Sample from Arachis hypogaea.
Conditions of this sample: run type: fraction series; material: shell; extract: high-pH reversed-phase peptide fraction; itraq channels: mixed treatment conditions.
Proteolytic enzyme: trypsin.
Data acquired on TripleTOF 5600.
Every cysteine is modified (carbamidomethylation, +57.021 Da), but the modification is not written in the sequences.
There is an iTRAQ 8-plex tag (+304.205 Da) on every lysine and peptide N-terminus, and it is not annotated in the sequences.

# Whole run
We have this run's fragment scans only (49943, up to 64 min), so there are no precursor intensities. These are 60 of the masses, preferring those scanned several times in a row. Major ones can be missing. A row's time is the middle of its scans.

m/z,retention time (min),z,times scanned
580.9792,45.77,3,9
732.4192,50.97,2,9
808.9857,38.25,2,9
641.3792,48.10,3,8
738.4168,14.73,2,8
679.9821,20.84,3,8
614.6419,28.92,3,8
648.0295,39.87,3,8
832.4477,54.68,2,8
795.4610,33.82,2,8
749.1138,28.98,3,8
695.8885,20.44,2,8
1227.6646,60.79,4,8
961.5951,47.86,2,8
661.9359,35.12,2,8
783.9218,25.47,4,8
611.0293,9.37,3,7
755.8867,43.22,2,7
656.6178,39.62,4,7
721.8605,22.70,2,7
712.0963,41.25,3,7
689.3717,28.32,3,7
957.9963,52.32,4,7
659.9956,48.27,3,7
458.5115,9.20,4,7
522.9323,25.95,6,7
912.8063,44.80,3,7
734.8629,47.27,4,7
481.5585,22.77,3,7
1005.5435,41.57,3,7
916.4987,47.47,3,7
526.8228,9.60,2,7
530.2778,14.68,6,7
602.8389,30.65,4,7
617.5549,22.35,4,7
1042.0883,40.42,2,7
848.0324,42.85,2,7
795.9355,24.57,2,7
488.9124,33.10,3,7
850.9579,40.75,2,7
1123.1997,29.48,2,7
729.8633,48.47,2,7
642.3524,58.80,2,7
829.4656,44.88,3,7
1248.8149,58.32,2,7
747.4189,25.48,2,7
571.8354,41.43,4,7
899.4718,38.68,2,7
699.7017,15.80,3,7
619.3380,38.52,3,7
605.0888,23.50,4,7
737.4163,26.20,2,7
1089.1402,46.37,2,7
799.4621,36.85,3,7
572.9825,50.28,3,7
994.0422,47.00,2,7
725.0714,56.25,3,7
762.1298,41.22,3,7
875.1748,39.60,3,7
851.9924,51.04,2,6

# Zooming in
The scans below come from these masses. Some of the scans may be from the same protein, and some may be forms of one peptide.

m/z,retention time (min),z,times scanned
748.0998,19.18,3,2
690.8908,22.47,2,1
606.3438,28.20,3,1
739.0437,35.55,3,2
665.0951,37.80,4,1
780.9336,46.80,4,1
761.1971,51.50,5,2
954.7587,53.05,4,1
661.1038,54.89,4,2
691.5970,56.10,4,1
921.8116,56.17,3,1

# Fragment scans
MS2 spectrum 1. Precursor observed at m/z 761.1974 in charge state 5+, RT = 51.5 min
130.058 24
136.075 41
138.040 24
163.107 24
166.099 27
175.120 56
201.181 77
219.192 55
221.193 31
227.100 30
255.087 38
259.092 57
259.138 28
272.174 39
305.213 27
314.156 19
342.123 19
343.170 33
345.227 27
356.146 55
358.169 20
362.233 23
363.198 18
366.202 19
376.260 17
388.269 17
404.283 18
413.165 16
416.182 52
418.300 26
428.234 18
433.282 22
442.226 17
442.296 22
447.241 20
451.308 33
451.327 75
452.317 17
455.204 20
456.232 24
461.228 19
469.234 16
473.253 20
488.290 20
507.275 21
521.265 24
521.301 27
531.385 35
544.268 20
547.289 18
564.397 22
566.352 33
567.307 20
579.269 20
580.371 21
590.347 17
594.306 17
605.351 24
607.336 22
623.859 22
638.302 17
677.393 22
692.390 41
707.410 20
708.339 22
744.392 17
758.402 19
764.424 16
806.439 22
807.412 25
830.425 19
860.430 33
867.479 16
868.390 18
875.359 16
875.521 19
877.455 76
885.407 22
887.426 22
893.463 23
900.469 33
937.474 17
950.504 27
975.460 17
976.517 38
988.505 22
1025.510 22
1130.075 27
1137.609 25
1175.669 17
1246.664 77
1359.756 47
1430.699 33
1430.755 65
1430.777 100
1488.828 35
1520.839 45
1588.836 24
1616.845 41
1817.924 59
Annotated peaks: y1 +R = 175.120, y2 +P = 272.174, y5 +YGL = 605.351, y8 +ANS = 877.455, y9 +V = 976.517, y13 = 1430.755, b4 = 764.424, b9 = 1246.664, b10 +L = 1359.756, b11 +A = 1430.777, b13 +GE = 1616.845, b15 +NS = 1817.924, b19^2+ = 1130.075, y8-17 = 860.430, y11-17^2+ = 594.306, y30-18^2+ = 1588.836, b15-18^2+ = 900.469, b16-17^2+ = 950.504, int PEE = 356.146, Imm-Y = 136.075, tag ion = 305.213
Proposed peptide: TDSRPSIANLAGENSVIDNLPEEVVANSYGLPR, probability 90%
From: a variant or close relative of Cupin type-1 domain-containing protein (Ahy_B06g081740, A0A444YLX0)

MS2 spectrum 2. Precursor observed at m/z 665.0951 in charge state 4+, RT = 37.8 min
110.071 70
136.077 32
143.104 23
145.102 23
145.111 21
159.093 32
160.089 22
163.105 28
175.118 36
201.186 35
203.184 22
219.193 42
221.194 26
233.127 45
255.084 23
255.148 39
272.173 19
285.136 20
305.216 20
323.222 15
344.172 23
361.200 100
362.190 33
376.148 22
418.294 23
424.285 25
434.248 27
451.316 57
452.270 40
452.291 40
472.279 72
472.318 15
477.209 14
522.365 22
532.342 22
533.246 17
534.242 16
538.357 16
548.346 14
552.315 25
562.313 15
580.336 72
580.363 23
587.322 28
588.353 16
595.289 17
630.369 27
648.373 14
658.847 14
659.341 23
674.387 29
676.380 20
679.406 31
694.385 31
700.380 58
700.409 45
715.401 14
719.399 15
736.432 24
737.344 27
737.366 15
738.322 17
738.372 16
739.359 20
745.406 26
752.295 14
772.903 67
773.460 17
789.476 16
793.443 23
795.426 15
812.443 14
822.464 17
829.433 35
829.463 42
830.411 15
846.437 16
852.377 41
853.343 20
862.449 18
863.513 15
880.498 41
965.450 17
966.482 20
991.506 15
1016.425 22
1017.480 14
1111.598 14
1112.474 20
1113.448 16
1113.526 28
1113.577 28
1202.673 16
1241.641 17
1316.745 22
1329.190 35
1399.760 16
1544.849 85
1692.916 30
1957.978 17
Annotated peaks: y1 +R = 175.118, y2 +P = 272.173, y4 +SI = 472.279, y5 +D = 587.322, y6 +L = 700.409, y7 +E = 829.433, y8 +H = 966.482, y9 +F = 1113.577, b1 +E = 434.248, b7^2+ = 552.315, b8 +V = 1202.673, b9 +N = 1316.745, b10^2+ +L = 715.401, b11 +D = 1544.849, b11^2+ = 772.903, b12^2+ +F = 846.437, b14 +HE = 1957.978, y2-17 = 255.148, b4-17 = 745.406, parent^2+ = 1329.190, Imm-H = 110.071
Proposed peptide: EATRPPFVNLDFHELDSIPR, probability 99%
From: Thioredoxin domain-containing protein (Ahy_B03g067849, A0A445A7W5)

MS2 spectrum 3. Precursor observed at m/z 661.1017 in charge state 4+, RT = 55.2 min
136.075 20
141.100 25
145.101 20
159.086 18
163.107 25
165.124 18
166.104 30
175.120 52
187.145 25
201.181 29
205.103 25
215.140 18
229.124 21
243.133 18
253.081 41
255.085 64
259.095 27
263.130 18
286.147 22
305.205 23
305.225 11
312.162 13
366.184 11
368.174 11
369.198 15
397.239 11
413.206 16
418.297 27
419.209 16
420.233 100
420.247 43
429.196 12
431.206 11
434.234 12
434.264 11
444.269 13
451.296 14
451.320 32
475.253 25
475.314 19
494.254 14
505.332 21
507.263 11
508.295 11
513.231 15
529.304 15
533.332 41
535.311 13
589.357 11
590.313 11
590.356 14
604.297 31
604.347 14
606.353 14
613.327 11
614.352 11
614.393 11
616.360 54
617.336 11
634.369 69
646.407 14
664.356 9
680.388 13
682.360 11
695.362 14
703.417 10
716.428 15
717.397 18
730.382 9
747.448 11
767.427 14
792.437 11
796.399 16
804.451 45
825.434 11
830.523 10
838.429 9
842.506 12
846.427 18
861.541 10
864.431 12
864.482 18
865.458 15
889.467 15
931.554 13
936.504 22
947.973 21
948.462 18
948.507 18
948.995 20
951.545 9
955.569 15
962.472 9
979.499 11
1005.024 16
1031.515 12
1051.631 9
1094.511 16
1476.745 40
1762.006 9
Annotated peaks: none made
Proposed peptide: no peptide assigned

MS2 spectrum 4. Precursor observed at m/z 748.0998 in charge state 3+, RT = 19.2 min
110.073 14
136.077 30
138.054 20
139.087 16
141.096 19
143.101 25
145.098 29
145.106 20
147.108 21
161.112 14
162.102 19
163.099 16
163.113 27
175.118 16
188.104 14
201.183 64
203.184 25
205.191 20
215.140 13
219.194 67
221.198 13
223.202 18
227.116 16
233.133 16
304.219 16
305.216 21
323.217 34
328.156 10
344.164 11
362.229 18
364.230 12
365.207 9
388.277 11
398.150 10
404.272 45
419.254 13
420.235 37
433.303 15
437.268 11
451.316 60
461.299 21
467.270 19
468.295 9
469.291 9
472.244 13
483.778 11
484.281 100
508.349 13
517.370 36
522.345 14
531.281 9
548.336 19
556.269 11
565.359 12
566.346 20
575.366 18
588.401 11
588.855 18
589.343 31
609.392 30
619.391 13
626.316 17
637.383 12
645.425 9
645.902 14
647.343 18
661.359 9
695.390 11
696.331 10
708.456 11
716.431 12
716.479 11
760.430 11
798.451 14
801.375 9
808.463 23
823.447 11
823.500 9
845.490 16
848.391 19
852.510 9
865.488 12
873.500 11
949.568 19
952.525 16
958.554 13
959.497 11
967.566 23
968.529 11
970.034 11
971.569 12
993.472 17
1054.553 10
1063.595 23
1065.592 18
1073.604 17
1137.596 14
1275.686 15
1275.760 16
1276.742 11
Annotated peaks: y1 +K = 451.316, y2 +D = 566.346, y3 +E = 695.390, y4 +I = 808.463, y5 +G = 865.488, y6 +S = 952.525, y7 +I = 1065.592, y9 +PI = 1275.760, b1 +D = 420.235, b3 +KD = 967.566, b3^2+ = 484.281, b6^2+ +PII = 645.902, y1-18 = 433.303, y2-18 = 548.336, b3-18 = 949.568, b6-17^2+ = 637.383
Proposed peptide: DKDPIISGIEDK, probability 99%
From: procollagen-proline 4-dioxygenase (Ahy_A01g000900, A0A445ELT5)

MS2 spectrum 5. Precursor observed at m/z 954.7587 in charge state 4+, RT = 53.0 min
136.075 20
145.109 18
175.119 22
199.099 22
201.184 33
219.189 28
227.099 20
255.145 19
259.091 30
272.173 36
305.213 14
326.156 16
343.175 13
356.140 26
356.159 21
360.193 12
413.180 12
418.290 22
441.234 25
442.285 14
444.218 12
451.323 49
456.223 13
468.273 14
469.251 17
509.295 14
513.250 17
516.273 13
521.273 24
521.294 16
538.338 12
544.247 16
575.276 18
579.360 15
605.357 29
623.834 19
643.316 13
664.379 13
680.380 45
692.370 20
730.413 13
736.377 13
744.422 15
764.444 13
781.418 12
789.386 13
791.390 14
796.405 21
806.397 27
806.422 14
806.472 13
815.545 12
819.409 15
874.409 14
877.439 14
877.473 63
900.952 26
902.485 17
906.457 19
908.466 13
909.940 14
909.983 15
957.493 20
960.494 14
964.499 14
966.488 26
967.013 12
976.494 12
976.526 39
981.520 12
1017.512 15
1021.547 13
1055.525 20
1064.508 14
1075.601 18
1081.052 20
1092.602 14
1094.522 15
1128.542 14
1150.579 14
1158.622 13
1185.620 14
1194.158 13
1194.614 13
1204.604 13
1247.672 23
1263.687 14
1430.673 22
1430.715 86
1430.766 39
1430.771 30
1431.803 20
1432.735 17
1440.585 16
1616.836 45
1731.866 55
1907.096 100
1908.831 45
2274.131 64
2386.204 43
Annotated peaks: y1 +R = 175.119, y2 +P = 272.173, y4 +GL = 442.285, y6 +SY = 692.370, y7 +N = 806.422, y8 +A = 877.439, y9 +V = 976.526, y10 +V = 1075.601, y13 +PEE = 1430.715, b2 +TD = 521.294, b9^2+ = 623.834, b10^2+ +L = 680.380, b11 +A = 1430.771, b12^2+ +G = 744.422, b13 +E = 1616.836, b20 = 2386.204, y2-17 = 255.145, y7-17 = 789.386, b15-17^2+ = 900.952, b16-17^2+ = 957.493, int DSRP = 456.223, Imm-Y = 136.075, tag ion = 305.213
Proposed peptide: TDSRPSIANLAGENSIIDNLPEEVVANSYGLPR, probability 90%
From: a variant or close relative of Cupin type-1 domain-containing protein (Ahy_B06g081740, A0A444YLX0)

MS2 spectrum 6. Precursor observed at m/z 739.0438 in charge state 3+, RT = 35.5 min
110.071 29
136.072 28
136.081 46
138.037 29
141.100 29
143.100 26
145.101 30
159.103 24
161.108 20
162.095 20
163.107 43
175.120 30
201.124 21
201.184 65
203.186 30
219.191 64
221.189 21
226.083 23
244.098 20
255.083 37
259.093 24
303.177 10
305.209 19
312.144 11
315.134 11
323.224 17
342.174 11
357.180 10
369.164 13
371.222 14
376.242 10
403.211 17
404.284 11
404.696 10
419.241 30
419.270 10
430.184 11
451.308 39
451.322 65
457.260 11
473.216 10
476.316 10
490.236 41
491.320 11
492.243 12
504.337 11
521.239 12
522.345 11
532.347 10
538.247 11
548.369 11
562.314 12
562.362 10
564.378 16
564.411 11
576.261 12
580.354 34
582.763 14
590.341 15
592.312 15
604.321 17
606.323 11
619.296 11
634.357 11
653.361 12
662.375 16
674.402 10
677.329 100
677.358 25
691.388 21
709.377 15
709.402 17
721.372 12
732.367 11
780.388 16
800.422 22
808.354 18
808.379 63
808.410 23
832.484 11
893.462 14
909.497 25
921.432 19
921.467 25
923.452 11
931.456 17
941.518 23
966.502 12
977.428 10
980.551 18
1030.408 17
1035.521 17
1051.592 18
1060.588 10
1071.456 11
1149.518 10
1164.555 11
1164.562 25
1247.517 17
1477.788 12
Annotated peaks: y1 +K = 451.322, y2 +E = 580.354, y3 +E = 709.402, y6 +ASL = 980.551, y7 +A = 1051.592, b3 +DAA = 562.314, b4 +D = 677.329, b5 +M = 808.379, b6 +L = 921.467, b7 +N = 1035.521, b8 +E = 1164.555, y3-18 = 691.388, a5 = 780.388
Proposed peptide: DAADMLNEAASLEEK, probability 99%
From: non-specific serine/threonine protein kinase (Ahy_A08g037723, A0A445BRR0)

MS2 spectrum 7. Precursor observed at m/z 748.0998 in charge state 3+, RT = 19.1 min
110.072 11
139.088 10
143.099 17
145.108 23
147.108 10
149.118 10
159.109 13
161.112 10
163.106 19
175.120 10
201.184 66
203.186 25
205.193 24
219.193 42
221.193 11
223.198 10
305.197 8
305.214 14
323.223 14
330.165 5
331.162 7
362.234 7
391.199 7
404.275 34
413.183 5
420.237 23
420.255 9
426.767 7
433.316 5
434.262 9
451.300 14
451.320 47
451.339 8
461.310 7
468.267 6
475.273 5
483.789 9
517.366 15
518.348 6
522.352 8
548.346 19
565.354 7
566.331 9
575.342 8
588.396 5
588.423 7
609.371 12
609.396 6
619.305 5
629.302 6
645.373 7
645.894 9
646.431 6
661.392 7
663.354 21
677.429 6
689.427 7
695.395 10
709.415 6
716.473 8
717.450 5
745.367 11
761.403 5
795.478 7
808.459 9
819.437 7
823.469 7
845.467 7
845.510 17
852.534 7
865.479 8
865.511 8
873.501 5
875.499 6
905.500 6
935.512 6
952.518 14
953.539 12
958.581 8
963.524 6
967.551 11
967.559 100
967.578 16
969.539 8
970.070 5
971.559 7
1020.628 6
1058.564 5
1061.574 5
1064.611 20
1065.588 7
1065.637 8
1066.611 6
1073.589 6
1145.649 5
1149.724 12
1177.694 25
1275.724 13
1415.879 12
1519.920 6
Same precursor as scan 4 and at about the same time. The peaks in common include scan 4's b6^2+, y1, y2, y3, y4, y5, y6 and y7.
Annotated peaks: y1 +K = 451.320, y2 +D = 566.331, y3 +E = 695.395, y4 +I = 808.459, y5 +G = 865.479, y6 +S = 952.518, y7 +I = 1065.588, y9 +PI = 1275.724, b1 +D = 420.237, b2 +K = 852.534, b2^2+ = 426.767, b3 +D = 967.559, b4 +P = 1064.611, b5 +I = 1177.694, b6^2+ +I = 645.894, b7^2+ +S = 689.427, y6-17 = 935.512, b3-18^2+ = 475.273, b8-17^2+ = 709.415
Proposed peptide: DKDPIISGIEDK, probability 99%
From: procollagen-proline 4-dioxygenase (Ahy_A01g000900, A0A445ELT5)

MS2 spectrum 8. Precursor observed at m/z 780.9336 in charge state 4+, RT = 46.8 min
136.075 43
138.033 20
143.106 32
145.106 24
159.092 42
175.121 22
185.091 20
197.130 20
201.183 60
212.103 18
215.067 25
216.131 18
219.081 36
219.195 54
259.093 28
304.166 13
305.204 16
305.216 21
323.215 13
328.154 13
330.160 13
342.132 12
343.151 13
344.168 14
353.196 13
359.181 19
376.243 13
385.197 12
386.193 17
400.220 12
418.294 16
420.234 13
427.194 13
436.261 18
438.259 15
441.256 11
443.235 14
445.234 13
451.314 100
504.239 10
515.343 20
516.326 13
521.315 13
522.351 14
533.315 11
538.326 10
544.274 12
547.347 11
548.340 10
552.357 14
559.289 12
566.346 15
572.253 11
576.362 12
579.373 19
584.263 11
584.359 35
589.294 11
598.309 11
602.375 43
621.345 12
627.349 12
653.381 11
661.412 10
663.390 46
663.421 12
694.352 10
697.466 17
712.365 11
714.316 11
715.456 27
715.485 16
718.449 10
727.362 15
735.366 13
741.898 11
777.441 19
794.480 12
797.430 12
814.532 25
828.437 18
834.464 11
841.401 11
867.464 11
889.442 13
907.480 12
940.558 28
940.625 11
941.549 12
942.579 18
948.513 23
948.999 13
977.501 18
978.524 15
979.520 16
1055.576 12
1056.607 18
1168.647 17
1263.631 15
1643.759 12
Annotated peaks: y1 +K = 451.314, y2 +D = 566.346, y3 +P = 663.390, y4 +N = 777.441, y6 +AE = 977.501, b2 +PI = 515.343, b3 +S = 602.375, b4 +I = 715.456, b5 +V = 814.532, y2-18 = 548.340, y5-17 = 889.442, y5-17^2+ = 445.234, b3-18 = 584.359, b4-18 = 697.466, b7-18 = 940.558, int TLD = 330.160
Proposed peptide: PISIVGSTGSIGTQTLDIVAENPDK, probability 90%
From: 1-deoxy-D-xylulose-5-phosphate reductoisomerase (Ahy_A01g001970, A0A445EQ23)

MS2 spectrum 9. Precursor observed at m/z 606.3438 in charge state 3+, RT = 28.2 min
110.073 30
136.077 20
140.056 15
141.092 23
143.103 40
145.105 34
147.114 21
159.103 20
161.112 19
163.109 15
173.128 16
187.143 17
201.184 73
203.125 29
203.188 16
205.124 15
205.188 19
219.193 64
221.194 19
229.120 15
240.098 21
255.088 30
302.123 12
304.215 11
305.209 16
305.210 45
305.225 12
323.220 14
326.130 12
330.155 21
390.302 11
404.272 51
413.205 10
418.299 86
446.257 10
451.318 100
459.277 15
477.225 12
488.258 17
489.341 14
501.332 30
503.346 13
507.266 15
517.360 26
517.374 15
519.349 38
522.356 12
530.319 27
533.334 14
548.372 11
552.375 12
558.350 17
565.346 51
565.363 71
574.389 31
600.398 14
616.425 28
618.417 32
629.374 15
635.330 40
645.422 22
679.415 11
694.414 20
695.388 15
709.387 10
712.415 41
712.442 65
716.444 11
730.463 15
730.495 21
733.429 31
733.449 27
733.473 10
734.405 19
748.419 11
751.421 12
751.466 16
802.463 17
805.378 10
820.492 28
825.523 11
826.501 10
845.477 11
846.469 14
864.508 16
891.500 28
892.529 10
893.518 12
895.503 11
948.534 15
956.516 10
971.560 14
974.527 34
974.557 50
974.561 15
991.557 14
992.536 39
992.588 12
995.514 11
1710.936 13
Annotated peaks: y1 +K = 451.318, y2 +N = 565.363, y3 +F = 712.442, y4 +L = 825.523, b1 +I = 418.299, b2 +T = 519.349, b3 +V = 618.417, b4 +D = 733.449, b5 +S = 820.492, b6 +A = 891.500, b2-18 = 501.332, b3-18 = 600.398, b5-18 = 802.463, b7-18 = 974.557, a1 = 390.302
Proposed peptide: ITVDSATLFNK, probability 99%
From: 1-deoxy-D-xylulose-5-phosphate reductoisomerase (Ahy_A01g001970, A0A445EQ23)

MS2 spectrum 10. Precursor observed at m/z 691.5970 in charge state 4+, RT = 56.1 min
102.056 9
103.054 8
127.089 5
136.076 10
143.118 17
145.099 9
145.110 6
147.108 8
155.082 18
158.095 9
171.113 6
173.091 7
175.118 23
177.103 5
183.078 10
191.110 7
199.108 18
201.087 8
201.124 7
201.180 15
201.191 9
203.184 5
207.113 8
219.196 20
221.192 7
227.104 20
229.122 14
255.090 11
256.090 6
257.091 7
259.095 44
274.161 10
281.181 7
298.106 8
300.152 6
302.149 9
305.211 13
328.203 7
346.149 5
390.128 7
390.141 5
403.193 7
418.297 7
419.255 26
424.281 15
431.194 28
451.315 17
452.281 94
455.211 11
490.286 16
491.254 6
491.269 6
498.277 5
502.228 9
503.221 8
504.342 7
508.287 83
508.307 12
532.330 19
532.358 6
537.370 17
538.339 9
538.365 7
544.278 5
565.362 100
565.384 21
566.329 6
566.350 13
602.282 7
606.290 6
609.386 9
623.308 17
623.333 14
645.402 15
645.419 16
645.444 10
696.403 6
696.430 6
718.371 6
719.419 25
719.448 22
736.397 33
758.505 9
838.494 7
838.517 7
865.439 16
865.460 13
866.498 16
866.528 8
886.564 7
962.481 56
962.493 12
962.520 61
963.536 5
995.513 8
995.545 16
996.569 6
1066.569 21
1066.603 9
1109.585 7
Annotated peaks: y1 +R = 175.118, y4 +YGI = 508.287, y5 +D = 623.308, y6 +L = 736.397, y7 +E = 865.439, y8 +P = 962.493, b1 +F = 452.281, b2 +L = 565.362, b4 +PG = 719.448, b5 +F = 866.498, b6 +E = 995.545, y1-17 = 158.095, y3-17 = 328.203, y4-17 = 491.254, y5-17 = 606.290, a1 = 424.281, a2 = 537.370, int EAV = 300.152, int PGF = 302.149, int PGFE = 431.194, int PELD = 455.211, int PGFEA = 502.228, Imm-E = 102.056, Imm-Y = 136.076, tag ion = 305.211
Proposed peptide: FLPGFEAVEADSSFPELDYGIR, probability 99%
From: 4-hydroxyphenylpyruvate dioxygenase (Ahy_B07g088532, A0A444YES3)
Likely interfering peptide: NLILQGDATFSASK, charge 3, m/z 691.72; its peaks: y1 = 451.315, y3 = 609.386, b3 = 645.419, b4 = 758.505, b5 = 886.564

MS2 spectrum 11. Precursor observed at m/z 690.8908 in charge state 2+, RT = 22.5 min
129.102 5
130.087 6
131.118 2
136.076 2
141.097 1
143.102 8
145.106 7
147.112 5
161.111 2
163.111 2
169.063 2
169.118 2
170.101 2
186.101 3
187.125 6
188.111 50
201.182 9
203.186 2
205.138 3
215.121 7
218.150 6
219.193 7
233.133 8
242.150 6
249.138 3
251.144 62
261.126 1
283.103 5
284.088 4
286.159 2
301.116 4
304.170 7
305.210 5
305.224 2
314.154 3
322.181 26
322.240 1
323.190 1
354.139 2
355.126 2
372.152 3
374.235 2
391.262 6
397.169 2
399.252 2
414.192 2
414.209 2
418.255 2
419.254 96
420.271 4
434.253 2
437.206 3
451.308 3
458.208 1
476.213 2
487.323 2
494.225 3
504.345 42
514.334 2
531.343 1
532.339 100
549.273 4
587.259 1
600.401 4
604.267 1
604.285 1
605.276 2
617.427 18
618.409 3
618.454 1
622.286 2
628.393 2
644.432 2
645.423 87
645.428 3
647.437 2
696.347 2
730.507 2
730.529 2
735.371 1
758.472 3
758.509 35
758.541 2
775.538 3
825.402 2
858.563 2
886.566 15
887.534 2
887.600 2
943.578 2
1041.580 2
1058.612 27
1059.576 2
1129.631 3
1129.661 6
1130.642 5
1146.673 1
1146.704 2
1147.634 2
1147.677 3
Annotated peaks: y4 = 622.286, y5 +L = 735.371, b2 +GG = 419.254, b3 +L = 532.339, b4 +I = 645.423, b5 +L = 758.509, y4-18 = 604.267, b3-18 = 514.334, a2 = 391.262, a3 = 504.345, a4 = 617.427, y4-18 13C = 605.276
Proposed peptide: GGLILWTCR as its M+1 isotope, probability 75%
From: SRP54-type proteins GTP-binding domain-containing protein (Ahy_A01g001377, A0A445EN23), if the peptide is right

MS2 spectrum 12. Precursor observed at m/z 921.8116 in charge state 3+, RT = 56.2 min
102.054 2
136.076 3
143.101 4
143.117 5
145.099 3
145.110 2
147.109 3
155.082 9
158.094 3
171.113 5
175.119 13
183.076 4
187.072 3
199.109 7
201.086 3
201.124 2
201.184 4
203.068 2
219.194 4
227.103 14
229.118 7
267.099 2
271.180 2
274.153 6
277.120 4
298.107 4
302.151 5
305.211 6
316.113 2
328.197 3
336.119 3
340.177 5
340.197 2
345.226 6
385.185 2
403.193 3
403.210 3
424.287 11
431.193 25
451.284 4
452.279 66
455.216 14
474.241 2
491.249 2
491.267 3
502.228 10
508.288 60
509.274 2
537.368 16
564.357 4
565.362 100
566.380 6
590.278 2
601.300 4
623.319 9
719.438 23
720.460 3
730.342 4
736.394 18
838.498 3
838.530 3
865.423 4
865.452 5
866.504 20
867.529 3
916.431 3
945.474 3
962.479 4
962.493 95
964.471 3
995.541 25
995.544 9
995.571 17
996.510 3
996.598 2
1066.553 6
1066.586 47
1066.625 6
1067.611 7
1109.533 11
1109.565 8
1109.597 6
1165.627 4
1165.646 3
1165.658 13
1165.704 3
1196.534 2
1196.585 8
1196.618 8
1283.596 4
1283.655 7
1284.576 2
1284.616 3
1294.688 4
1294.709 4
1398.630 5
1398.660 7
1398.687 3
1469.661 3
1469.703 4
Same neutral mass as scan 10, at another charge and at about the same time. The peaks in common include scan 10's b5, b6, y1, y4, y5, y6, y7 and y8.
Annotated peaks: y1 +R = 175.119, y3 +GI = 345.226, y4 +Y = 508.288, y5 +D = 623.319, y6 +L = 736.394, y7 +E = 865.452, y8 +P = 962.493, y9 +F = 1109.565, y10 +S = 1196.585, y12 +DS = 1398.660, y13 +A = 1469.703, b1 +F = 452.279, b2 +L = 565.362, b4 +PG = 719.438, b5 +F = 866.504, b6 +E = 995.544, b7 +A = 1066.586, b8 +V = 1165.658, b9 +E = 1294.688, y1-17 = 158.094, y2-17 = 271.180, y3-17 = 328.197, y4-17 = 491.267, y8-17 = 945.474, y10-17^2+ = 590.278, a1 = 424.287, a2 = 537.368, int AV-28 = 143.117, int PG = 155.082, int AV = 171.113, int EA-18 = 183.076, int AD = 187.072, int PE-28 = 199.109, int EA = 201.086, int VE-28 = 201.124, int DS = 203.068, int PE = 227.103, int VE = 229.118, int FE = 277.120, int PGF = 302.151, int EAD = 316.113, int DYG = 336.119, int PGFE = 431.193, int PELD = 455.216, int PGFEA = 502.228, int PGFEAV = 601.300, Imm-E = 102.054, Imm-Y = 136.076, tag ion = 305.211
Proposed peptide: FLPGFEAVEADSSFPELDYGIR, probability 99%
From: 4-hydroxyphenylpyruvate dioxygenase (Ahy_B07g088532, A0A444YES3)

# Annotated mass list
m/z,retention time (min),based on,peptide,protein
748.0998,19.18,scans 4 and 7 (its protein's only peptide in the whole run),DKDPIISGIEDK,procollagen-proline 4-dioxygenase (A0A445ELT5) (rests on one peptide)
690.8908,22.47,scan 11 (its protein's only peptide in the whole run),GGLILWTCR as its M+1 isotope (uncertain),"SRP54-type proteins GTP-binding domain-containing protein (A0A445EN23), if the peptide is right (rests on one peptide)"
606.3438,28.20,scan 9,ITVDSATLFNK,1-deoxy-D-xylulose-5-phosphate reductoisomerase (A0A445EQ23)
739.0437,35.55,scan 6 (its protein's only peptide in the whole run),DAADMLNEAASLEEK,non-specific serine/threonine protein kinase (A0A445BRR0) (rests on one peptide)
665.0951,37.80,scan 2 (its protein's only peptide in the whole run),EATRPPFVNLDFHELDSIPR,Thioredoxin domain-containing protein (A0A445A7W5) (rests on one peptide)
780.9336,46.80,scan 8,PISIVGSTGSIGTQTLDIVAENPDK,1-deoxy-D-xylulose-5-phosphate reductoisomerase (A0A445EQ23)
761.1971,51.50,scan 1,TDSRPSIANLAGENSVIDNLPEEVVANSYGLPR,a variant or close relative of Cupin type-1 domain-containing protein (A0A444YLX0)
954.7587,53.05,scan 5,TDSRPSIANLAGENSIIDNLPEEVVANSYGLPR,a variant or close relative of Cupin type-1 domain-containing protein (A0A444YLX0)
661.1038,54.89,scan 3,unassigned,-
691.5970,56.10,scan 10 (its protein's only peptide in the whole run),FLPGFEAVEADSSFPELDYGIR,4-hydroxyphenylpyruvate dioxygenase (A0A444YES3) (rests on one peptide)
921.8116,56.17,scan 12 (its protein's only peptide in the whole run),FLPGFEAVEADSSFPELDYGIR,4-hydroxyphenylpyruvate dioxygenase (A0A444YES3) (rests on one peptide)

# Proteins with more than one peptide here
- Scans 1 and 5: 2 peptides of Cupin type-1 domain-containing protein (Ahy_B06g081740, A0A444YLX0) or of its close relatives.
- Scans 8 and 9: 2 peptides of 1-deoxy-D-xylulose-5-phosphate reductoisomerase (Ahy_A01g001970, A0A445EQ23). These scans cover residues 78-102 and 283-293 of its 473 residues.